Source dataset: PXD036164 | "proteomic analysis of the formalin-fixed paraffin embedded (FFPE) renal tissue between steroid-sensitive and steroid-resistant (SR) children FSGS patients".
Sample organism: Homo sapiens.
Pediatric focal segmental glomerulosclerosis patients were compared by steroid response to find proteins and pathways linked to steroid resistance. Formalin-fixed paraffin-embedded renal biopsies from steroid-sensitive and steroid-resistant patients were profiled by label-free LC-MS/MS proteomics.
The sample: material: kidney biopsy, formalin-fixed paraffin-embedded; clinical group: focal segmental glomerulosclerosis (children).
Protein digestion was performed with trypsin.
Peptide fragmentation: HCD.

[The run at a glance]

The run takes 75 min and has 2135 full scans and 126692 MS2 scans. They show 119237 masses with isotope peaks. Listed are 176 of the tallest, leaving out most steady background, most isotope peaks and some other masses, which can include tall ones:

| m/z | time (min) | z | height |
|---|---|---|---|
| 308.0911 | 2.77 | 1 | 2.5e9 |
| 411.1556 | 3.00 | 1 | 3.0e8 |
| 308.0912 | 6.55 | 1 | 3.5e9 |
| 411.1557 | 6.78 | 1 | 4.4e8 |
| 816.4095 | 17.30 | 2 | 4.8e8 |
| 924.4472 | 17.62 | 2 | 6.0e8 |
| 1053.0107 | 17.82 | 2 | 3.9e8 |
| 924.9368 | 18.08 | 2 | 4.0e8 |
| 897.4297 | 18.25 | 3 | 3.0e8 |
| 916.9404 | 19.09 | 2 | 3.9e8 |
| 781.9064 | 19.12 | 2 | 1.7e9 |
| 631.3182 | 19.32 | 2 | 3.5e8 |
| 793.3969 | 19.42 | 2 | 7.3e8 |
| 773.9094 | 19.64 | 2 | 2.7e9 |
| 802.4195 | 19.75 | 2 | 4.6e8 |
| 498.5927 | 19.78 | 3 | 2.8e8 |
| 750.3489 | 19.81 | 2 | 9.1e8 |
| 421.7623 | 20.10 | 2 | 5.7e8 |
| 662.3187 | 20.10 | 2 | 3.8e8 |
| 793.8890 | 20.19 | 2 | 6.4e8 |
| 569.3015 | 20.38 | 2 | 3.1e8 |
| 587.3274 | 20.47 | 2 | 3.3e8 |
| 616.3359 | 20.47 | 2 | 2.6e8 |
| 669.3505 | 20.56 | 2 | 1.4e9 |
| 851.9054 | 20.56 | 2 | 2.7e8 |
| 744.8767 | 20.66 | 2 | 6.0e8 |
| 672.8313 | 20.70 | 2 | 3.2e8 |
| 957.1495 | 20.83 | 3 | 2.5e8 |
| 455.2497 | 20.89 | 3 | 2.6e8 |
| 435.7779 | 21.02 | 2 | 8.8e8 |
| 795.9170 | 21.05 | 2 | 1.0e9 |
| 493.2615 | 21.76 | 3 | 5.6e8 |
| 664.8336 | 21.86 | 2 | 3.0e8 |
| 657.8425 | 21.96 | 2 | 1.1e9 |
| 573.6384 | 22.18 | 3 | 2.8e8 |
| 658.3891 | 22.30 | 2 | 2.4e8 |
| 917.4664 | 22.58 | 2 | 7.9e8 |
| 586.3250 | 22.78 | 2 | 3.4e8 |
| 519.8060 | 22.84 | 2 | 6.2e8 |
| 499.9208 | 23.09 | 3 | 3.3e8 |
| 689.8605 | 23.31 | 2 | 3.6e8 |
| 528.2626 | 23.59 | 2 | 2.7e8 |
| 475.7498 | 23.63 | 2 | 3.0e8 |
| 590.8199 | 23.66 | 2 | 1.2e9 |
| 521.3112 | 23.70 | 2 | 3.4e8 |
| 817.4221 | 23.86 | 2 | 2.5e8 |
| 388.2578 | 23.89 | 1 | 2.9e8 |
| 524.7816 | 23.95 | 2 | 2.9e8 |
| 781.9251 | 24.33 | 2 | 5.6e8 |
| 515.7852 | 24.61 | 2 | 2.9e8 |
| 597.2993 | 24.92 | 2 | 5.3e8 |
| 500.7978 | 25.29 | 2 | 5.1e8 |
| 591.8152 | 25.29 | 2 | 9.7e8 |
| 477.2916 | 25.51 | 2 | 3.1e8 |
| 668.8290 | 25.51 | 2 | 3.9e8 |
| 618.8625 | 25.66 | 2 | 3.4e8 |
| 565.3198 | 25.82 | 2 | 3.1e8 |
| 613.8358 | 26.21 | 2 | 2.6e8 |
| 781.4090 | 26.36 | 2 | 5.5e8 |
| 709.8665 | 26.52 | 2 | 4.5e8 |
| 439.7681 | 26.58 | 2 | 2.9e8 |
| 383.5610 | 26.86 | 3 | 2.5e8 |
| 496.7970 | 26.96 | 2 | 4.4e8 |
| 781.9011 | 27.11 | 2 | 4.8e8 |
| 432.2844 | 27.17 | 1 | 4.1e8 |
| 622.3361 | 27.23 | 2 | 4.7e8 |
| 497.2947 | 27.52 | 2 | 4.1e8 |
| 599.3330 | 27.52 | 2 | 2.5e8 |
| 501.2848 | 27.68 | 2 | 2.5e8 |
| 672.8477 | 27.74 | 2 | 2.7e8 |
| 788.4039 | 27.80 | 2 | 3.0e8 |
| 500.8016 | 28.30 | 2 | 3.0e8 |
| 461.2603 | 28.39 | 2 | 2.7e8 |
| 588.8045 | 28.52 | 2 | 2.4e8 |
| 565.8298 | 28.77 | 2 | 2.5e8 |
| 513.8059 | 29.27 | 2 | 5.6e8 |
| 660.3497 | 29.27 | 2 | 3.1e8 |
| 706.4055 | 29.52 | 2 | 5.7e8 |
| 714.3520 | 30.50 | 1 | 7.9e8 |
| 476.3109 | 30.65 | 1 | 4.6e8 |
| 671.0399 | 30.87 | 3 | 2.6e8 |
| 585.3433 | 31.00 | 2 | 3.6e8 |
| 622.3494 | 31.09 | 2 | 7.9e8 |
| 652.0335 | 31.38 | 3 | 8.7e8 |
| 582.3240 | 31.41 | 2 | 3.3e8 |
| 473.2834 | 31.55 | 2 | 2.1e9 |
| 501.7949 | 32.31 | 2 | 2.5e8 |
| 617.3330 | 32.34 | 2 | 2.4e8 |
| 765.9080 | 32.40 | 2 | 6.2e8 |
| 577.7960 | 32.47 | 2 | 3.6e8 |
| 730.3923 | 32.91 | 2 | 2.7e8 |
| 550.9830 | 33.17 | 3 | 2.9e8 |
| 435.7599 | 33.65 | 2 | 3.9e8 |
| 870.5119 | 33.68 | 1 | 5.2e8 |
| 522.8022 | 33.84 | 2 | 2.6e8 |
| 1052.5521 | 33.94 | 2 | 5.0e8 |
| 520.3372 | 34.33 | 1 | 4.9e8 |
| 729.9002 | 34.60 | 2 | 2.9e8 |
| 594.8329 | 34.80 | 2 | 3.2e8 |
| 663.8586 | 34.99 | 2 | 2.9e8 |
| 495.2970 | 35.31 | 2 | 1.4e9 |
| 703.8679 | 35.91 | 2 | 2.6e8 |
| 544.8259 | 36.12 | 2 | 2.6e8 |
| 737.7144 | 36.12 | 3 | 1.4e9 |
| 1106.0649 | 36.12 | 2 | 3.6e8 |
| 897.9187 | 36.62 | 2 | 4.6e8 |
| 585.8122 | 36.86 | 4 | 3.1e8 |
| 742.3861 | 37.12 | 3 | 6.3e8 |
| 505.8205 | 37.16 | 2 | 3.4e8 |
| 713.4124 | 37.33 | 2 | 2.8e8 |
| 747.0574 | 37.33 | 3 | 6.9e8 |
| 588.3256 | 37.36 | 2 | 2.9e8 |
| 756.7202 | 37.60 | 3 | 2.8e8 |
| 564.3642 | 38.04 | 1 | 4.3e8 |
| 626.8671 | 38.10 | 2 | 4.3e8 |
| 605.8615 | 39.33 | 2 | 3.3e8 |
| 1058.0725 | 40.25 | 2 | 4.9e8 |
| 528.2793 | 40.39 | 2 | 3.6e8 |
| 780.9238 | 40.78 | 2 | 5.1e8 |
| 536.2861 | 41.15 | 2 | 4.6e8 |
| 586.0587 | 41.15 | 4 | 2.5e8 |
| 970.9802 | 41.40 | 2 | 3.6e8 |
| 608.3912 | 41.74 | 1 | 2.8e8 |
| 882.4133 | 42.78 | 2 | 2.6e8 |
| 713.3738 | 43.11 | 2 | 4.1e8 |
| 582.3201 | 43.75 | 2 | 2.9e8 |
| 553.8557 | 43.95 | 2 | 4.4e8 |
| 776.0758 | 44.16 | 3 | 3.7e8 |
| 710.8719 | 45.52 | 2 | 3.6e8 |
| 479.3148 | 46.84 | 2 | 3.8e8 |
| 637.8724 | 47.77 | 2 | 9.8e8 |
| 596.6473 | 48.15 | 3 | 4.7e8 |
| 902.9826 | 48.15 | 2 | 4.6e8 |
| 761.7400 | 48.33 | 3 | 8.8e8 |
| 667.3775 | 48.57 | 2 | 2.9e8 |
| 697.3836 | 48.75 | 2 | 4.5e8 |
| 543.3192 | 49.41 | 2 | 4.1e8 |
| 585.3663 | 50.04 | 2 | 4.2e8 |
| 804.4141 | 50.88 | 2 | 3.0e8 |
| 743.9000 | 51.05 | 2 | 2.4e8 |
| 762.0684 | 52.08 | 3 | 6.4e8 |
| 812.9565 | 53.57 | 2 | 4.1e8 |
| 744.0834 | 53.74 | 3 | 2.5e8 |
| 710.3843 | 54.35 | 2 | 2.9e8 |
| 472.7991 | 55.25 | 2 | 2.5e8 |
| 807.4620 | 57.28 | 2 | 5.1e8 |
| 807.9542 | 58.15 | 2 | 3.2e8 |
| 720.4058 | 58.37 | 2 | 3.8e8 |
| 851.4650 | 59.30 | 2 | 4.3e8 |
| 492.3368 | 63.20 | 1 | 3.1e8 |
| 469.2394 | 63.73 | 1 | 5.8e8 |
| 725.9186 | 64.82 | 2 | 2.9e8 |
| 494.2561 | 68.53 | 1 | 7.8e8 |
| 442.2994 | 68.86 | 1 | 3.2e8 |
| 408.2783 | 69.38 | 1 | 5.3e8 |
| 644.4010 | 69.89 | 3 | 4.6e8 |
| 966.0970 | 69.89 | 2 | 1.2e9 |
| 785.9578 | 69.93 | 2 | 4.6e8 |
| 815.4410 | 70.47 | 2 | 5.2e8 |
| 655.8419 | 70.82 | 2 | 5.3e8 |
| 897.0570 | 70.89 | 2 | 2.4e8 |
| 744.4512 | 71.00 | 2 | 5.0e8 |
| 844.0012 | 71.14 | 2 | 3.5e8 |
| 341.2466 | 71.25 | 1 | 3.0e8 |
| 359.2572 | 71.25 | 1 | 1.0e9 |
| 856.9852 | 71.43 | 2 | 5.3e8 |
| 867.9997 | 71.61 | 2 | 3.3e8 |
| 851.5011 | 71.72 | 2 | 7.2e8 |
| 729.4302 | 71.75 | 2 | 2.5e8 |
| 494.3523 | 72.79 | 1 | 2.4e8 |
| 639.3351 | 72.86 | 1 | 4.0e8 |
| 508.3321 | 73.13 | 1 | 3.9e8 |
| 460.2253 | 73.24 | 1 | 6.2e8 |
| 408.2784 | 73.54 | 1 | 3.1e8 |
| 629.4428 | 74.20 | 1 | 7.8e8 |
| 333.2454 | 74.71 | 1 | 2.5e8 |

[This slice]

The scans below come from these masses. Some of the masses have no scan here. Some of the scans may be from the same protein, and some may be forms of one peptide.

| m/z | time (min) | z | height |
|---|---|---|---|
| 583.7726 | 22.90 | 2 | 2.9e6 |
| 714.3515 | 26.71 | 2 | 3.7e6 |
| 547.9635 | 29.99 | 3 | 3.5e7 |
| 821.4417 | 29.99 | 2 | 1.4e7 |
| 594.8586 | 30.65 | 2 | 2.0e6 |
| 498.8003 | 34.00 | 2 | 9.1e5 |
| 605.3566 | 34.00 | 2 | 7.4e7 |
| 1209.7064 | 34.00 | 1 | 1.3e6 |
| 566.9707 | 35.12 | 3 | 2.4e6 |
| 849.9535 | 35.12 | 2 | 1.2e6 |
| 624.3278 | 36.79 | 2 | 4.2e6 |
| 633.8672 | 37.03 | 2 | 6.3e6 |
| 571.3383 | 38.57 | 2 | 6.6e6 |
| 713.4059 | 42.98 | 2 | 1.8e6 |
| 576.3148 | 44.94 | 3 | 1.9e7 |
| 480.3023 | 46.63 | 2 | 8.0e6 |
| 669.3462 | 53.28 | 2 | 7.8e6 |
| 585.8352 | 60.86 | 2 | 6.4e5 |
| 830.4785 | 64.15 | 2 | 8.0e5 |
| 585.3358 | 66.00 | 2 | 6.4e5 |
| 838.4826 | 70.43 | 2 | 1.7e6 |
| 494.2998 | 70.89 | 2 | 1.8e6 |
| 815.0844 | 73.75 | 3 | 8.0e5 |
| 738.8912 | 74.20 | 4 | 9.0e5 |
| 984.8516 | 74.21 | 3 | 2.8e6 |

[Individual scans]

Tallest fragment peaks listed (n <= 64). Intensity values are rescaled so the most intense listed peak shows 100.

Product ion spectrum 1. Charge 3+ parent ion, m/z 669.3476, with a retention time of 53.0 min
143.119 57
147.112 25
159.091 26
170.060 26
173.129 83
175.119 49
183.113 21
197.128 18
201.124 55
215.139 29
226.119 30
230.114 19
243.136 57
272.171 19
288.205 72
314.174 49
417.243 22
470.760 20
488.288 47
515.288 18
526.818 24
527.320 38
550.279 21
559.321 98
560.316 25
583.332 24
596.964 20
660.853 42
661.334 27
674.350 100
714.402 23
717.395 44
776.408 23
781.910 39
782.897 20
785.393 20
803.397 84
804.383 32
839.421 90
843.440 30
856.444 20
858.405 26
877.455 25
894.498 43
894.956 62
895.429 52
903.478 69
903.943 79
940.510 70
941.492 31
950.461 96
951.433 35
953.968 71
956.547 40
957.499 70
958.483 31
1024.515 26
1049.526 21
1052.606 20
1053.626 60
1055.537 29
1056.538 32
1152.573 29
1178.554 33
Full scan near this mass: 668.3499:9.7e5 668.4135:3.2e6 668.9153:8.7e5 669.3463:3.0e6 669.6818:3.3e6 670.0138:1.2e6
Proposed sequence: VTQDELK[Methyl]EVFEDAAEIR
Estimated confidence: medium, 75%
Other candidates: VTQDELKE[Methyl]VFEDAAEIR, very low, 10%; anything else, very low, 15%
Same sequence; the site is what is uncertain.
Protein: Nucleolin (NCL, P19338)
Fragment assignments (top candidate):
173.129: a2
175.119: y1
183.113: b2-H2O
201.124: b2
215.139: internal EL-CO
230.114: internal TQ
243.136: internal EL
288.205: y2
314.174: internal AEI
417.243: y3
488.288: y4
559.321: y5
660.853: y11(2+)
674.350: y6
717.395: y12(2+)
781.910: y13(2+)
785.393: y7-H2O
803.397: y7
839.421: y14(2+)
950.461: y8
953.968: y16(2+)
957.499: b8
1049.526: y9
1056.538: b9
1178.554: y10

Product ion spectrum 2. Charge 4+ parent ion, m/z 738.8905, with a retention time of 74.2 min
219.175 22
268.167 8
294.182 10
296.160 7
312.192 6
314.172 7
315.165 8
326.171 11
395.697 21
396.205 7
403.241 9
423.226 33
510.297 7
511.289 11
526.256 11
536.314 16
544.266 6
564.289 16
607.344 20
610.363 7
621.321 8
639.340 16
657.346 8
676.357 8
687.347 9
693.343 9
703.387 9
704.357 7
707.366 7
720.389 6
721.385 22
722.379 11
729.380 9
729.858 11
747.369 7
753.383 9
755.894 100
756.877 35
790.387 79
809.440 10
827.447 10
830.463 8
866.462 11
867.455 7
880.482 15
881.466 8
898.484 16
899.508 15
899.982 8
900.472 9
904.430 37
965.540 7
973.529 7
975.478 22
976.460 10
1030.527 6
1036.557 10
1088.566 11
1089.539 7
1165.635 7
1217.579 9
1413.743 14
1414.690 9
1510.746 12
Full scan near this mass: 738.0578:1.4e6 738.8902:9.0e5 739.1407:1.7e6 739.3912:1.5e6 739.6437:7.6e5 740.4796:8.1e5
Proposed sequence: EAIETIVAAMSNLVPPVELANPENQFR
Estimated confidence: high, 99%
Protein: Guanine nucleotide-binding protein G(s) subunit alpha isoforms short (GNAS, P63092)
Fragment assignments:
294.182: internal VPP
296.160: b3-H2O
314.172: b3
315.165: internal SNL
326.171: internal PVE
395.697: y6(2+)
423.226: internal PPVE
510.297: internal PVELA
526.256: b5-H2O
536.314: internal PPVEL
544.266: b5
564.289: y4
607.344: internal PPVELA
639.340: b6-H2O
657.346: b6
693.343: y5
707.366: y12(2+)
747.369: y13-NH3(2+)
755.894: y13(2+)
790.387: y6
809.440: b8-H2O
827.447: b8
880.482: b9-H2O
898.484: b9
904.430: y7
975.478: y8
1088.566: y9
1217.579: y10
1510.746: y13

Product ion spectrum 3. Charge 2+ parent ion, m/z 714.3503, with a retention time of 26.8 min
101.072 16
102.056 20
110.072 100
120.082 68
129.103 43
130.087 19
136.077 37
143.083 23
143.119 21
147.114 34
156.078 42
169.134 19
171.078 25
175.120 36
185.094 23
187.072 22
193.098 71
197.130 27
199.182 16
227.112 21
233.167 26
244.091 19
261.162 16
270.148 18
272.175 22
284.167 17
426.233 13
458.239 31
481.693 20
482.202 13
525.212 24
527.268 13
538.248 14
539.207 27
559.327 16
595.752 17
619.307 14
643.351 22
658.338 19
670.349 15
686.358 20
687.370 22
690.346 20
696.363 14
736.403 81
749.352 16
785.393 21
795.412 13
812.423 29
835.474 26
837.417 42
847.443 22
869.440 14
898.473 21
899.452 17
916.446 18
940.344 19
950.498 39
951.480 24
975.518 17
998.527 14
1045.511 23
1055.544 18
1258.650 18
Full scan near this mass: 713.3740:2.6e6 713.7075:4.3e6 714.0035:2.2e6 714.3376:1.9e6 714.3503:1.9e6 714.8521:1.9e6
Proposed sequence: EGGEGYVPTSYLR
Estimated confidence: high, 99%
Protein: Cdc42-interacting protein 4 (TRIP10, Q15642)
Fragment assignments:
102.056: a1
136.077: immonium Y
175.120: y1
187.072: b2
244.091: b3
736.403: y6
835.474: y7
998.527: y8
1055.544: y9
Apparently also in the isolation window: DPDDHTVC[Carbamidomethyl]HLLFANQTEK, charge 3, m/z 714.00; its peaks: y1 147.114, y5 619.307, y6 690.346, y7 837.417, b8 940.344, y8 950.498

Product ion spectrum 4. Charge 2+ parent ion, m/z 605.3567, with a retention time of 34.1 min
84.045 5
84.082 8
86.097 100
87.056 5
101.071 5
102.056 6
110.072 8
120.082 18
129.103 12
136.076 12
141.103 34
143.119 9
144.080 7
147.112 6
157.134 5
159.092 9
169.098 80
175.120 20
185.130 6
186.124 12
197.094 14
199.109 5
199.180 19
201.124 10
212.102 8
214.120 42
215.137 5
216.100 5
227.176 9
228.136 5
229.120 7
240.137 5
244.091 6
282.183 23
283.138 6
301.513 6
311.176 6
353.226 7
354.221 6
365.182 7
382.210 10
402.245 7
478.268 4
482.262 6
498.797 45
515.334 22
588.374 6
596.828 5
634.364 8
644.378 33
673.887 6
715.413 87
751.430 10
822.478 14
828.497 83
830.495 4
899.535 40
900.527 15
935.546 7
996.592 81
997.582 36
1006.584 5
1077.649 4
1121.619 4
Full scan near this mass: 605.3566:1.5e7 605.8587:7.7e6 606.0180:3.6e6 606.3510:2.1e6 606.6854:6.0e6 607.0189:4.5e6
Proposed sequence: VNPALAELNLR
Estimated confidence: high, 99%
Protein: Ribonuclease inhibitor (RNH1, P13489)
Fragment assignments:
84.045: immonium E-H2O
86.097: immonium L/I
87.056: immonium N
102.056: immonium E
141.103: internal PA-CO
157.134: internal AL-CO
169.098: internal PA
175.120: y1
185.130: internal AL
186.124: a2
197.094: b2-NH3
212.102: internal NP
214.120: b2
228.136: internal LN
282.183: internal PAL
311.176: b3
365.182: b4-NH3
382.210: b4
402.245: y3
478.268: b5-NH3
482.262: internal PALAE
498.797: y9(2+)
515.334: y4
644.378: y5
715.413: y6
828.497: y7
899.535: y8
996.592: y9

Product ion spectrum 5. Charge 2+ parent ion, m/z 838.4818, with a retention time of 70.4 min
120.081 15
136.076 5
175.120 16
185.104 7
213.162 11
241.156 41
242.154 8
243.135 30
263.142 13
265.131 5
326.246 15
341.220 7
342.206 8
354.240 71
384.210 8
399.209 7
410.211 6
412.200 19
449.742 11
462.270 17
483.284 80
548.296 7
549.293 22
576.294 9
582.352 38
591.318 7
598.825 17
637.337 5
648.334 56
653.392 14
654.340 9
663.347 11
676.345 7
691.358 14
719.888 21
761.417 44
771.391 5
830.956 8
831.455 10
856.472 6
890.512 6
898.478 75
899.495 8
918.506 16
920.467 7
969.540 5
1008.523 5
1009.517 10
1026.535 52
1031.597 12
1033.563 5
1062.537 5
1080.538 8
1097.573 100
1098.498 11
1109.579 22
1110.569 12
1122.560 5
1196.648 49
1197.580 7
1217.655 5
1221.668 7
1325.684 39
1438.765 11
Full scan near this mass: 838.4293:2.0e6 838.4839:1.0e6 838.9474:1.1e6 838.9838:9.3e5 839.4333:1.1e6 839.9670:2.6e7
Proposed sequence: VLGALLPFLDAQYQK
Estimated confidence: medium, 65%
Other candidates: anything else, very low, 35%
Protein: E3 ubiquitin-protein ligase RNF213 (RNF213, Q63HN8), if the peptide is right
Fragment assignments:
120.081: immonium F
136.076: immonium Y
213.162: b2
341.220: b4
637.337: y5
1109.579: y9
1221.668: b12-NH3

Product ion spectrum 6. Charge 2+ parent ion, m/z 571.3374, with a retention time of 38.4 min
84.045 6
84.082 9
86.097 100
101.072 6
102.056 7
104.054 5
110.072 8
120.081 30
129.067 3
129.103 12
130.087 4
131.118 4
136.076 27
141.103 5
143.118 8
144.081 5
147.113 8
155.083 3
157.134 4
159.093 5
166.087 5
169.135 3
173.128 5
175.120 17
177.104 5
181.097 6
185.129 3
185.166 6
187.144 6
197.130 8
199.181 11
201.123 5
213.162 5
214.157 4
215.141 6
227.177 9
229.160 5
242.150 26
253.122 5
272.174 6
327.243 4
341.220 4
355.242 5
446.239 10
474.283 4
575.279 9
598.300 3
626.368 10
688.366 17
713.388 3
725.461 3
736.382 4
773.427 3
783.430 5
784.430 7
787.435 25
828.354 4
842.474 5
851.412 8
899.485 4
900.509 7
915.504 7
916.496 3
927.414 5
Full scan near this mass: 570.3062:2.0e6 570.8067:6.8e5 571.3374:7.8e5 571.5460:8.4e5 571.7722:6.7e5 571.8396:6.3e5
Proposed sequence: GALIVLEGVDR
Estimated confidence: high, 99%
Protein: Thymidylate kinase (DTYMK, P23919)
Fragment assignments:
84.045: immonium E-H2O
86.097: immonium L/I
101.072: a2
102.056: immonium E
129.067: b2
175.120: y1
214.157: a3
242.150: b3
446.239: y4
575.279: y5
688.366: y6
787.435: y7
900.509: y8

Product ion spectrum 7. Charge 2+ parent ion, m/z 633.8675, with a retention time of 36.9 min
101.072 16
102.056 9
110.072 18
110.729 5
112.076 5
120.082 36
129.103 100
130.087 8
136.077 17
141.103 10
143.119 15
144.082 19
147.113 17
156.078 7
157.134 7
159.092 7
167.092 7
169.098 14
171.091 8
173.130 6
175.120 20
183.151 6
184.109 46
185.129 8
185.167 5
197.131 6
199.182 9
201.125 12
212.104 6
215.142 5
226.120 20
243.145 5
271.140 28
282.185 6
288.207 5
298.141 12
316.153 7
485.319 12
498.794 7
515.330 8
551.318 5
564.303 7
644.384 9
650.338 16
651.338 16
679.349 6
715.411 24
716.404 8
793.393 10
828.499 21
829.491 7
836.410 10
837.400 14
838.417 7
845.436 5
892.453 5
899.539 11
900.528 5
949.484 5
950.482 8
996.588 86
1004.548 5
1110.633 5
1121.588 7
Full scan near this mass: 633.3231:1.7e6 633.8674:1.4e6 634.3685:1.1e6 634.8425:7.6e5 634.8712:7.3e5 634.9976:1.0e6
Compared with scan 4, the neutral mass is about 57.02 Da heavier. Recurring here: scan 4's y1, y4, y5, y6, y7, y8, y9 and y9(2+). Shifted by that mass: that scan's b2 to 271.140.
Proposed sequence: [Carbamidomethyl]-VNPALAELNLR
Estimated confidence: fairly high, 85%
Other candidates: anything else, very low, 15%
Protein: Ribonuclease inhibitor (RNH1, P13489)
Fragment assignments:
102.056: immonium E
129.103: a1
175.120: y1
243.145: a2
271.140: b2
288.207: y2
498.794: y9(2+)
515.330: y4
644.384: y5
715.411: y6
828.499: y7
899.539: y8
996.588: y9
1110.633: y10

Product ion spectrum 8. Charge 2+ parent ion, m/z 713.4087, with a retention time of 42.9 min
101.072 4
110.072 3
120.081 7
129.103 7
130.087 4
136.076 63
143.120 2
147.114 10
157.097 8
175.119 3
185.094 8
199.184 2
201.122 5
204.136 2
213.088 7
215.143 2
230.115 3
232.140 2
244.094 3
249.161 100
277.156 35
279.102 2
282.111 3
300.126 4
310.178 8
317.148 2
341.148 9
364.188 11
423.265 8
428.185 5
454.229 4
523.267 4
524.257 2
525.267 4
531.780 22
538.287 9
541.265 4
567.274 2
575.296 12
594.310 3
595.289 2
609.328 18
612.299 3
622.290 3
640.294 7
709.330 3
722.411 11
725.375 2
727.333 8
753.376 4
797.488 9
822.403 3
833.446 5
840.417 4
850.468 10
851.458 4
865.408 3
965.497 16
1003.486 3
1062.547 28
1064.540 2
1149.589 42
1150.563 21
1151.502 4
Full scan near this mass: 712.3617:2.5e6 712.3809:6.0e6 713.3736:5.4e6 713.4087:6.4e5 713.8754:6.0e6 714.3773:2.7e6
Proposed sequence: not identified
A peptide near this m/z would explain some peaks: YISPDQLADLYK, charge 2, m/z 713.37; its peaks: y1 147.114, b2 277.156, y2 310.178, b3 364.188, y4 538.287, y5 609.328, y6 722.411, y7 850.468, y8 965.497, y9 1062.547

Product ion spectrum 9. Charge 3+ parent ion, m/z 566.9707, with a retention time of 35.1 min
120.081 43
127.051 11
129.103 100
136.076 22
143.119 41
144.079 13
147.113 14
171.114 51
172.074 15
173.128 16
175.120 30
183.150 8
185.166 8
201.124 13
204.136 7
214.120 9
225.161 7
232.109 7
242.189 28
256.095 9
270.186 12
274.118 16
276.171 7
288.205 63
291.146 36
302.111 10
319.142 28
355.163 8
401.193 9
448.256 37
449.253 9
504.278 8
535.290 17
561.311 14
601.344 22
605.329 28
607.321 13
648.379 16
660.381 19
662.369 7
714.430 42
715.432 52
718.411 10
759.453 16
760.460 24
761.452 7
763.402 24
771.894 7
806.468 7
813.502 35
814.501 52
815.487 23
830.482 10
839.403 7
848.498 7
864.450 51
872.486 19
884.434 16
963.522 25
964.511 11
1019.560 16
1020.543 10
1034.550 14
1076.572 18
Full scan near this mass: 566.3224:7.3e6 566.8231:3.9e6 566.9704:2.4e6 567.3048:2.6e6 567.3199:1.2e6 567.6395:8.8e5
Proposed sequence: [Carbamidomethyl]-VLSEHGFGPITTDIR
Estimated confidence: fairly high, 85%
Other candidates: anything else, very low, 15%
Protein: Mitochondrial peptide methionine sulfoxide reductase (MSRA, Q9UJ68)
Fragment assignments:
120.081: immonium F
129.103: a1
175.120: y1
242.189: a2
270.186: b2
288.205: y2
504.278: y4
605.329: y5
607.321: y11(2+)
718.411: y6
771.894: y14(2+)
872.486: y8
884.434: b8
1019.560: y9
1076.572: y10

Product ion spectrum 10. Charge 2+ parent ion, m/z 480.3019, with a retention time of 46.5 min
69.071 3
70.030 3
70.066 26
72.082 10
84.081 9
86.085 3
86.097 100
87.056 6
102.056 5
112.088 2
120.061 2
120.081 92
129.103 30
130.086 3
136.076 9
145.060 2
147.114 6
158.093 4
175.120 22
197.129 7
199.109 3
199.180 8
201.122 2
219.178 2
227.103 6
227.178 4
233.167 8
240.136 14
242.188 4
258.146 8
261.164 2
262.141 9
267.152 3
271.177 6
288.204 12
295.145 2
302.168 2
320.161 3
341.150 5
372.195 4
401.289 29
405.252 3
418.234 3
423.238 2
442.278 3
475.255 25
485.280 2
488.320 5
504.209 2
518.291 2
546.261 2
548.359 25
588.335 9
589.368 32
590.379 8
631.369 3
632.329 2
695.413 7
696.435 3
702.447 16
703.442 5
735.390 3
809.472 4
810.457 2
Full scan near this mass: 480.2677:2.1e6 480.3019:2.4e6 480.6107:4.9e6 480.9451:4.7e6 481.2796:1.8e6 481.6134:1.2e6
Proposed sequence: GSLITSLLR
Estimated confidence: high, 99%
Protein: Quinone oxidoreductase PIG3 (TP53I3, Q53FA7)
Fragment assignments:
86.097: immonium L/I
112.088: immonium R-NH3
145.060: b2
158.093: y1-NH3
175.120: y1
240.136: b3-H2O
258.146: b3
271.177: y2-NH3
288.204: y2
401.289: y3
488.320: y4
589.368: y5
702.447: y6

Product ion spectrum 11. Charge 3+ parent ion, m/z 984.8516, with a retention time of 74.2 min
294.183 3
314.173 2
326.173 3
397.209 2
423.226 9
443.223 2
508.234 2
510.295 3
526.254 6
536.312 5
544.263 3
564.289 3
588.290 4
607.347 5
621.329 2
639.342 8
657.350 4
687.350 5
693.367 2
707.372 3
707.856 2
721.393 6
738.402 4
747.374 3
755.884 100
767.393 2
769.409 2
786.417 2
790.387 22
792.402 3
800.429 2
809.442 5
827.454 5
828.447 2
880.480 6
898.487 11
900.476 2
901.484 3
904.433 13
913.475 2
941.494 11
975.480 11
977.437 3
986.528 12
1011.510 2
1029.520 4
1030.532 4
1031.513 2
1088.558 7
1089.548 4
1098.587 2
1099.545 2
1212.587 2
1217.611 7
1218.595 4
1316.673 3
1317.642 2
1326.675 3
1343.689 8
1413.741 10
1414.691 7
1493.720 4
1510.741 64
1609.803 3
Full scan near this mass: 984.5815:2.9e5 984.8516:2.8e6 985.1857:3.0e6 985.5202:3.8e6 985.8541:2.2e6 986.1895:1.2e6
Same neutral mass as scan 2, in a different charge state and at about the same time. Recurring here: that scan's y4, y6, y7, y8, y9, y12(2+), y13 and y13(2+).
Proposed sequence: EAIETIVAAMSNLVPPVELANPENQFR
Estimated confidence: high, 99%
Protein: Guanine nucleotide-binding protein G(s) subunit alpha isoforms short (GNAS, P63092)
Fragment assignments:
294.183: internal VPP
314.173: b3
326.173: internal PVE
423.226: internal PPVE
510.295: internal PVELA
526.254: b5-H2O
536.312: internal PPVEL
544.263: b5
564.289: y4
607.347: internal PPVELA
639.342: b6-H2O
657.350: b6
707.372: y12(2+)
738.402: b7-H2O
747.374: y13-NH3(2+)
755.884: y13(2+)
790.387: y6
809.442: b8-H2O
827.454: b8
880.480: b9-H2O
898.487: b9
904.433: y7
975.480: y8
1011.510: b10-H2O
1029.520: b10
1030.532: b10 13C
1088.558: y9
1212.587: b12-H2O
1217.611: y10
1316.673: y11
1326.675: b13-NH3
1343.689: b13
1493.720: y13-NH3
1510.741: y13
1609.803: y14

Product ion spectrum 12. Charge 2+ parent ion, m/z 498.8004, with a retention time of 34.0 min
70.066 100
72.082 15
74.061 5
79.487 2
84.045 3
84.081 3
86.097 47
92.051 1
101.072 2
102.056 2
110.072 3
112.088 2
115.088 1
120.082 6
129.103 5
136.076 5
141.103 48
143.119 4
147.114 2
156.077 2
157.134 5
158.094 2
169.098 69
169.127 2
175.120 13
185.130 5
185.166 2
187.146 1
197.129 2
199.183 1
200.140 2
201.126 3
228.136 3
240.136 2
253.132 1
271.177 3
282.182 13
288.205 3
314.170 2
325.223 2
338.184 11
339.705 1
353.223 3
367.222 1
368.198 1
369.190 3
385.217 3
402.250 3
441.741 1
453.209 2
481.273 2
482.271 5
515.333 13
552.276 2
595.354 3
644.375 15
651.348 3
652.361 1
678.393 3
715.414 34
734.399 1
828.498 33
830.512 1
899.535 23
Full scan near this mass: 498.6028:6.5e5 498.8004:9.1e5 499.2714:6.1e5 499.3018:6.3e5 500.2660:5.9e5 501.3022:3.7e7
Compared with scan 4, the neutral mass is about 213.11 Da lighter. The two peak together, so the shorter may have broken off the longer in the ion source. Shared peaks include scan 4's y1, y3, y4, y5, y6, y7 and y8. Shifted by that mass: scan 4's b4 to 169.098 (b2 here).
Proposed sequence: PALAELNLR
Estimated confidence: high, 99%
Protein: Ribonuclease inhibitor (RNH1, P13489)
Fragment assignments:
70.066: immonium P
84.045: immonium E-H2O
86.097: immonium L/I
102.056: immonium E
112.088: immonium R-NH3
141.103: a2
157.134: internal AL-CO
158.094: y1-NH3
169.098: b2
175.120: y1
185.130: internal AL
200.140: internal LN-CO
228.136: internal LN
271.177: y2-NH3
282.182: b3
288.205: y2
314.170: internal LAE
325.223: a4
353.223: b4
385.217: y3-NH3
402.250: y3
515.333: y4
595.354: b6
644.375: y5
715.414: y6
828.498: y7
899.535: y8

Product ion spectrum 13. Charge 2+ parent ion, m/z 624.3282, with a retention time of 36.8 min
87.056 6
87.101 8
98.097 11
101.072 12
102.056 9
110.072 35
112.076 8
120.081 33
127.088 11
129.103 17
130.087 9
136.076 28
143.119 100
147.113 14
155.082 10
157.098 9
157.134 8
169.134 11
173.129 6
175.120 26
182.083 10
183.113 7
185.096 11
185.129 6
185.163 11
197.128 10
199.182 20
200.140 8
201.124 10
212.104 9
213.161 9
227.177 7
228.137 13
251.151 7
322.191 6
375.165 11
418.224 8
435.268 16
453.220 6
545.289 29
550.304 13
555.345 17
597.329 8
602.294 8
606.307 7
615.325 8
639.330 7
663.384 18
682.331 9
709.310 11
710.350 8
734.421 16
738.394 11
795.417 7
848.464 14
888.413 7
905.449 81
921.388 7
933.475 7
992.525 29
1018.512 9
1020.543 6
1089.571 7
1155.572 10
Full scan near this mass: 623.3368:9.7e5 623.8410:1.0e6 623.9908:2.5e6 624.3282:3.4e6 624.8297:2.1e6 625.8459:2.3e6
Proposed sequence: TGPSGNALDLFR
Estimated confidence: high, 99%
Protein: Solute carrier family 22 member 13 (SLC22A13, Q9Y226)
Fragment assignments:
87.056: immonium N
120.081: immonium F
175.120: y1
228.137: a3
322.191: y2
435.268: y3
545.289: y10(2+)
550.304: y4
615.325: precursor-H2O(2+)
663.384: y5
734.421: y6
848.464: y7
992.525: y9
1089.571: y10

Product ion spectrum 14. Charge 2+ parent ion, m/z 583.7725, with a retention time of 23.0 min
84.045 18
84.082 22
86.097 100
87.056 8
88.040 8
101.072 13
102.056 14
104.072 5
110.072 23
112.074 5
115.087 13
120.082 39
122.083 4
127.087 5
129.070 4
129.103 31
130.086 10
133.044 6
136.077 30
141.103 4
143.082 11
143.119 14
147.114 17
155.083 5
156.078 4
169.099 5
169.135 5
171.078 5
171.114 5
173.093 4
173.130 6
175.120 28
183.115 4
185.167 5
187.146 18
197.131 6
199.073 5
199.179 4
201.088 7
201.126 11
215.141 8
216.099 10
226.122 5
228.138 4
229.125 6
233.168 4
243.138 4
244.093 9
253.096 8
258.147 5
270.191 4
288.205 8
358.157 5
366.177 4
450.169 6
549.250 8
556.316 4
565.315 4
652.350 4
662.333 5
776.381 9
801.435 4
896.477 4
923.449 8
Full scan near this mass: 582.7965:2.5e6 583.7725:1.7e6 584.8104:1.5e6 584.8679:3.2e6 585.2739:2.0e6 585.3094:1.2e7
Proposed sequence: NEFNLVC[Carbamidomethyl]DR
Estimated confidence: high, 99%
Protein: Solute carrier family 22 member 13 (SLC22A13, Q9Y226)
Fragment assignments:
84.045: immonium E-H2O
86.097: immonium L/I
87.056: a1
88.040: immonium D
102.056: immonium E
120.082: immonium F
133.044: immonium C(cam)
175.120: y1
216.099: a2
244.093: b2
549.250: y4
662.333: y5
776.381: y6
923.449: y7

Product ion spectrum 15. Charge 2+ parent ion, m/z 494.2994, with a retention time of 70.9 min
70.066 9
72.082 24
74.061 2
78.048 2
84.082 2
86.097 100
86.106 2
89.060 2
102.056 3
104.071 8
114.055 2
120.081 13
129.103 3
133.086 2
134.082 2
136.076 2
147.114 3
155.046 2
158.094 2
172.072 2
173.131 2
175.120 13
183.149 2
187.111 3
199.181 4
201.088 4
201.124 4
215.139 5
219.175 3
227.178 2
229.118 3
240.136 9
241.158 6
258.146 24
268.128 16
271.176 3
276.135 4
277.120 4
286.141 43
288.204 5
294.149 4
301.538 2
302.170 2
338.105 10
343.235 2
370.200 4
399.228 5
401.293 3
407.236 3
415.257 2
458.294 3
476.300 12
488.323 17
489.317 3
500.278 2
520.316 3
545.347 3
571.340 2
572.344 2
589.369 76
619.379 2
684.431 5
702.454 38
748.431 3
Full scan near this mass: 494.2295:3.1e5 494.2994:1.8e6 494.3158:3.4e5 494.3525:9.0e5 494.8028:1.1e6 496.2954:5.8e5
Relative to scan 10, the neutral mass is about 28.00 Da heavier. Shared peaks include scan 10's y1, y2, y3, y4, y5 and y6. Shifted by that mass: scan 10's b3 to 286.141.
Proposed sequence: [Formyl]-GSLITSLLR
Estimated confidence: fairly high, 85%
Other candidates: anything else, very low, 15%
Protein: Quinone oxidoreductase PIG3 (TP53I3, Q53FA7)
Fragment assignments:
74.061: immonium T
86.097: immonium L/I
155.046: b2-H2O
158.094: y1-NH3
173.131: internal SL-CO
175.120: y1
199.181: internal LI-CO
201.124: internal SL
215.139: internal IT
227.178: internal LI
258.146: a3
268.128: b3-H2O
271.176: y2-NH3
286.141: b3
288.204: y2
302.170: internal ITS
399.228: b4
401.293: y3
415.257: internal SLIT
488.323: y4
500.278: b5
572.344: y5-NH3
589.369: y5
702.454: y6

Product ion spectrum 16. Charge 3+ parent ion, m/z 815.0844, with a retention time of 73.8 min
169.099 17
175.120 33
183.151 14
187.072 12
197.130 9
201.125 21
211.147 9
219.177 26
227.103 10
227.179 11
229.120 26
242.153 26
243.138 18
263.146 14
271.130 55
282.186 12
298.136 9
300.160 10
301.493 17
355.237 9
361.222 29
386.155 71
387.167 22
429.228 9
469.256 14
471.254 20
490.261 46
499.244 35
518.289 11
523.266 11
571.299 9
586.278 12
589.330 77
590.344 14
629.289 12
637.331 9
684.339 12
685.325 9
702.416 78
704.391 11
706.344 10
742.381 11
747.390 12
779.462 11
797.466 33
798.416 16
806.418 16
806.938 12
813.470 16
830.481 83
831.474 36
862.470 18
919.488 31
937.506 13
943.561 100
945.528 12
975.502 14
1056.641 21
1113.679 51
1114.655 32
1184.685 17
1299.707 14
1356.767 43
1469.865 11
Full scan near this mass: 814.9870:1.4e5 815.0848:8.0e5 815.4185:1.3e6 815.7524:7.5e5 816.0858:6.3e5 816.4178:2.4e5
Proposed sequence: [Formyl]-ELDLSNNC[Carbamidomethyl]LGDAGILQLVESVR
Estimated confidence: fairly high, 90%
Protein: Ribonuclease inhibitor (RNH1, P13489)
Fragment assignments:
175.120: y1
187.072: internal DA
201.125: internal LS
229.120: internal LD
242.153: internal LQ
243.138: a2
271.130: b2
355.237: internal ILQ
361.222: y3
386.155: b3
490.261: y4
499.244: b4
586.278: b5
589.330: y5
702.416: y6
806.418: y15-H2O(2+)
806.938: y15-NH3(2+)
830.481: y7
943.561: y8
1056.641: y9
1113.679: y10
1184.685: y11
1299.707: y12
1356.767: y13

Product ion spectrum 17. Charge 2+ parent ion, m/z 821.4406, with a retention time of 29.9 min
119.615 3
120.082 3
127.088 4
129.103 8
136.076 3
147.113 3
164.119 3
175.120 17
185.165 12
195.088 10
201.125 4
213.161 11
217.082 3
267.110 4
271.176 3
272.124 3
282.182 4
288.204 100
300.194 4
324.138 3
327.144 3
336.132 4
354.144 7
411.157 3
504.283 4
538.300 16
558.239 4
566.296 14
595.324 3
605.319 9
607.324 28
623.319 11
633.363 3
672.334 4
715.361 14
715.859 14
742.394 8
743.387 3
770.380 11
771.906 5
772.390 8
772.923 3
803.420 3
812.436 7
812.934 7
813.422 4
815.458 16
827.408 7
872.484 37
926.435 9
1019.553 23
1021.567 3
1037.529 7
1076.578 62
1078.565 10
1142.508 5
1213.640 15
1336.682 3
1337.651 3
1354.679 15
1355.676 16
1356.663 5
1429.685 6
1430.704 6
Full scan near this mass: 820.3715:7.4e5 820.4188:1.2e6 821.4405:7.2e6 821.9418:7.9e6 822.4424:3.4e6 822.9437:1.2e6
Against scan 9, the neutral mass is about 57.02 Da lighter. Shared peaks include that scan's y2, y4, y5, y8, y9, y10, y11(2+) and y14(2+). Moved by the same mass: that scan's b2 to 213.161, b8 to 827.408.
Proposed sequence: VLSEHGFGPITTDIR
Estimated confidence: high, 99%
Protein: Mitochondrial peptide methionine sulfoxide reductase (MSRA, Q9UJ68)
Fragment assignments:
120.082: immonium F
175.120: y1
185.165: a2
195.088: internal HG
201.125: internal LS
213.161: b2
217.082: internal SE
267.110: internal EH
271.176: y2-NH3
282.182: b3-H2O
288.204: y2
300.194: b3
336.132: internal SEH-H2O
354.144: internal SEH
504.283: y4
538.300: a5
566.296: b5
595.324: a6
605.319: y5
607.324: y11(2+)
623.319: b6
715.361: y13(2+)
715.859: y13(2+) 13C
742.394: a7
770.380: b7
771.906: y14(2+)
812.436: precursor-H2O(2+)
812.934: precursor-NH3(2+)
815.458: y7
827.408: b8
872.484: y8
1019.553: y9
1037.529: b10
1076.578: y10
1213.640: y11
1354.679: b13
1355.676: b13 13C

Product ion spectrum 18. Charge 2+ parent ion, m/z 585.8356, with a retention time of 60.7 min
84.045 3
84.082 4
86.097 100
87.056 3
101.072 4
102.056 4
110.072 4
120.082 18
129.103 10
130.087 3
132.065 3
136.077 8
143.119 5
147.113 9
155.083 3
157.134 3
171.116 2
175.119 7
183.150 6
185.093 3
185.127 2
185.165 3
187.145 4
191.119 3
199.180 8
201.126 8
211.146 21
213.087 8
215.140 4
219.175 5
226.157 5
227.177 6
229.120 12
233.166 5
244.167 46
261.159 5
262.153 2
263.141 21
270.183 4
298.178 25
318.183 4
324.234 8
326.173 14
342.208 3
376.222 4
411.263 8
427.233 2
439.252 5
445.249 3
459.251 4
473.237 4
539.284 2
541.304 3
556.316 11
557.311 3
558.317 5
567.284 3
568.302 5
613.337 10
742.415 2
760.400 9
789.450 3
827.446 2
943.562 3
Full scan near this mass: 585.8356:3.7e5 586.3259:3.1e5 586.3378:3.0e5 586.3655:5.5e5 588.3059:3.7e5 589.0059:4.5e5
Proposed sequence: [Formyl]-GVLLFGPPGTGK
Estimated confidence: fairly high, 85%
Other candidates: anything else, very low, 15%
Protein: 26S proteasome regulatory subunit 7 (PSMC2, P35998)
Fragment assignments:
84.082: immonium K-NH3
86.097: immonium L/I
120.082: immonium F
129.103: y1-H2O
130.087: y1-NH3
147.113: y1
185.093: b2
270.183: a3
298.178: b3
318.183: internal LFG
411.263: b4
459.251: y5
539.284: y6-NH3
556.316: y6
613.337: y7
760.400: y8

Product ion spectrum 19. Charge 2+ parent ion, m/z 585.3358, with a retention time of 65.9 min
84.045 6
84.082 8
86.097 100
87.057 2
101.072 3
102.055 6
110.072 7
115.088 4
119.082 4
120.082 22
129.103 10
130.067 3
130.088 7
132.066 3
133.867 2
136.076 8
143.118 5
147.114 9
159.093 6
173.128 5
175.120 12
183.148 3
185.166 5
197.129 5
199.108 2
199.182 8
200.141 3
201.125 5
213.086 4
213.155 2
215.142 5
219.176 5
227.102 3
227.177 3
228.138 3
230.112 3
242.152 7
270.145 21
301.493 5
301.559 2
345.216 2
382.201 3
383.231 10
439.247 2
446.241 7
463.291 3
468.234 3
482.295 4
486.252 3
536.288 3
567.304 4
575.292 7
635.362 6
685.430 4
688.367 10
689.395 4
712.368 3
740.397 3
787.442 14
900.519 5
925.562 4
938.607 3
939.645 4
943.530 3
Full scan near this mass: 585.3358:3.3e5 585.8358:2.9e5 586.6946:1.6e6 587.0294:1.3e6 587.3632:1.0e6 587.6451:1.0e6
Compared with scan 6, the neutral mass is about 28.00 Da heavier. Recurring here: scan 6's y1, y4, y5, y6, y7 and y8. Moved by the same mass: scan 6's b3 to 270.145.
Proposed sequence: [Formyl]-GALIVLEGVDR
Estimated confidence: medium, 80%
Other candidates: anything else, very low, 20%
Protein: Thymidylate kinase (DTYMK, P23919), if the peptide is right
Fragment assignments:
84.045: immonium E-H2O
86.097: immonium L/I
102.055: immonium E
175.120: y1
199.182: internal LI-CO
227.177: internal LI
242.152: a3
270.145: b3
383.231: b4
446.241: y4
482.295: b5
575.292: y5
688.367: y6
787.442: y7
900.519: y8

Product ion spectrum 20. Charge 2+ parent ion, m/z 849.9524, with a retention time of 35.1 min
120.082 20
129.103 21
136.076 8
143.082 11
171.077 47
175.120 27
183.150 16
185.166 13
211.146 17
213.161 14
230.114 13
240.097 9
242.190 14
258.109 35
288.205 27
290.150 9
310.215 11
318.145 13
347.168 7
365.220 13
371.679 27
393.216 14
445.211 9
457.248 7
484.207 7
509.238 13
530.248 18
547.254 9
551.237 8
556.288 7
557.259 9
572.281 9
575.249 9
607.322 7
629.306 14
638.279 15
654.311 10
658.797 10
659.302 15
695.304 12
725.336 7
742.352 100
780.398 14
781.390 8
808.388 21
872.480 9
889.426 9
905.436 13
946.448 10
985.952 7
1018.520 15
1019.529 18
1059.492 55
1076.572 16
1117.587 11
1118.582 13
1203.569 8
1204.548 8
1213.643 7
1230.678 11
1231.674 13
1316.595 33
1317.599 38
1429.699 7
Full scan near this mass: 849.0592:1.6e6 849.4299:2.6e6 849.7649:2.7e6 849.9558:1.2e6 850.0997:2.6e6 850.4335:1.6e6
Proposed sequence: [Carbamidomethyl]-VLSEHGFGPITTDIR
Estimated confidence: very low, 20%
Other candidates: VLSE[Carbamidomethyl]HGFGPITTDIR, very low, 15%; anything else, medium, 65%
Same sequence; the site is what is uncertain.
Protein: Mitochondrial peptide methionine sulfoxide reductase (MSRA, Q9UJ68), if the peptide is right
Fragment assignments (top candidate):
120.082: immonium F
129.103: a1
175.120: y1
242.190: a2
288.205: y2
607.322: y11(2+)
872.480: y8
1076.572: y10
1213.643: y11
1429.699: y13

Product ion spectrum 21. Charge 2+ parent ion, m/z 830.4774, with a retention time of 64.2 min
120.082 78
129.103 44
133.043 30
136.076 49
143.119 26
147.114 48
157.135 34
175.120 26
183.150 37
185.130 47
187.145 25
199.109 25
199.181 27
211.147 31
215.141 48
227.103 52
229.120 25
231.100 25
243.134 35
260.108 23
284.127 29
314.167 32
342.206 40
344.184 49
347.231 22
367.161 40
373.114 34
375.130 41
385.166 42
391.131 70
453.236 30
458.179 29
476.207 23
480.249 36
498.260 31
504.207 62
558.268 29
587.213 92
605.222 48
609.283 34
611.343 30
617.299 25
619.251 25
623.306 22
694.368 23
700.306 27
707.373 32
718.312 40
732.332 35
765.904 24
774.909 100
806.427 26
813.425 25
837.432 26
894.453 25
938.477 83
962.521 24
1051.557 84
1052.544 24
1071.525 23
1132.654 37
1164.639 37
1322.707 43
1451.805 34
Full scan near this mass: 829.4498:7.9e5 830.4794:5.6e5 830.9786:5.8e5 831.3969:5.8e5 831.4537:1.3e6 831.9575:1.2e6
Proposed sequence: ALELTGLK[Formyl]VFGNEIK
Estimated confidence: low, 40%
Other candidates: anything else, low, 60%
Protein: Nucleolin (NCL, P19338), if the peptide is right
Fragment assignments:
120.082: immonium F
129.103: y1-H2O
147.114: y1
157.135: a2
185.130: b2
314.167: b3
707.373: y6
806.427: y7
962.521: y8
1132.654: y10

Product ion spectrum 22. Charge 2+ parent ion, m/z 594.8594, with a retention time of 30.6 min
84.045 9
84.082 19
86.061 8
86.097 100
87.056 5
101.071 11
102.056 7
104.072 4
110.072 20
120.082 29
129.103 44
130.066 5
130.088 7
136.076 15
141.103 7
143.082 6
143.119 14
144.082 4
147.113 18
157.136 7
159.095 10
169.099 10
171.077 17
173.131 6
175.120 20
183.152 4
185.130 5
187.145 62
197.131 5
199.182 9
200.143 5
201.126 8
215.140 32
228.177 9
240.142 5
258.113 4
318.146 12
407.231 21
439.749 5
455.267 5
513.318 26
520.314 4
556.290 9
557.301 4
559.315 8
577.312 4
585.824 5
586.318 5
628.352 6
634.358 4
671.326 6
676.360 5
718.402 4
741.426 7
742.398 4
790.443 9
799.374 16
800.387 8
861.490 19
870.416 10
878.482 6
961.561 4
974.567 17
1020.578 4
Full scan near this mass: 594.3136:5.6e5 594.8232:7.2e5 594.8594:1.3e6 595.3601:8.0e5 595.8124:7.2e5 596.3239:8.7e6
Proposed sequence: TLLAK[Formyl]NLPYK
Estimated confidence: fairly high, 90%
Protein: Nucleolin (NCL, P19338)
Fragment assignments:
84.082: immonium K-NH3
86.097: immonium L/I
87.056: immonium N
129.103: y1-H2O
130.088: y1-NH3
136.076: immonium Y
147.113: y1
187.145: a2
197.131: b2-H2O
215.140: b2
407.231: y3
520.314: y4
634.358: y5
790.443: y6
861.490: y7
974.567: y8

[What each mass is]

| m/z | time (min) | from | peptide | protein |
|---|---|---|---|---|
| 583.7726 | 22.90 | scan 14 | NEFNLVC[Carbamidomethyl]DR | SLC22A13 |
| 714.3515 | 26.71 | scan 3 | EGGEGYVPTSYLR | TRIP10 |
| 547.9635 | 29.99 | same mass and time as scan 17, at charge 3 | VLSEHGFGPITTDIR | MSRA |
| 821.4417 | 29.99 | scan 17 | VLSEHGFGPITTDIR | MSRA |
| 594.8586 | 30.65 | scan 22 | TLLAK[Formyl]NLPYK | NCL |
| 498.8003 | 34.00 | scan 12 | PALAELNLR | RNH1 |
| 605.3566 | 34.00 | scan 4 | VNPALAELNLR | RNH1 |
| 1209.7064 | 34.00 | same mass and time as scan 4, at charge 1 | VNPALAELNLR | RNH1 |
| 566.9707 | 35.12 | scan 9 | [Carbamidomethyl]-VLSEHGFGPITTDIR | MSRA |
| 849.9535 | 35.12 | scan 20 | [Carbamidomethyl]-VLSEHGFGPITTDIR (only a guess) | MSRA, if the peptide is right |
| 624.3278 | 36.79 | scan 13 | TGPSGNALDLFR | SLC22A13 |
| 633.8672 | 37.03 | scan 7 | [Carbamidomethyl]-VNPALAELNLR | RNH1 |
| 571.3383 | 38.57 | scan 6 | GALIVLEGVDR | DTYMK |
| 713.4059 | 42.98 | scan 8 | no label | - |
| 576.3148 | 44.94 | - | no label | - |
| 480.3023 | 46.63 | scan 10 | GSLITSLLR | TP53I3 |
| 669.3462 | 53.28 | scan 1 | VTQDELK[Methyl]EVFEDAAEIR (site uncertain) | NCL |
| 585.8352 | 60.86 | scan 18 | [Formyl]-GVLLFGPPGTGK | PSMC2 |
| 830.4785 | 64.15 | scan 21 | ALELTGLK[Formyl]VFGNEIK (only a guess) | NCL, if the peptide is right |
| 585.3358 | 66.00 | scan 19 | [Formyl]-GALIVLEGVDR (uncertain) | DTYMK, if the peptide is right |
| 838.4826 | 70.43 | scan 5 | VLGALLPFLDAQYQK (uncertain) | RNF213, if the peptide is right |
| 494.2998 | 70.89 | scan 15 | [Formyl]-GSLITSLLR | TP53I3 |
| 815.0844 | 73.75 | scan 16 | [Formyl]-ELDLSNNC[Carbamidomethyl]LGDAGILQLVESVR | RNH1 |
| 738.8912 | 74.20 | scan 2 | EAIETIVAAMSNLVPPVELANPENQFR | GNAS |
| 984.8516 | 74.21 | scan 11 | EAIETIVAAMSNLVPPVELANPENQFR | GNAS |

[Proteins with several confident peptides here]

- Scans 1 and 22: 2 peptides of Nucleolin (NCL, P19338). These scans cover residues 394-420 of its 710 residues. Scan 21 may belong here too.
- Scans 4, 7, 12 and 16: 3 peptides of Ribonuclease inhibitor (RNH1, P13489). These scans cover residues 54-64 and 402-423 of its 461 residues.
- Scans 13 and 14: 2 peptides of Solute carrier family 22 member 13 (SLC22A13, Q9Y226). These scans cover residues 125-133 and 315-326 of its 551 residues.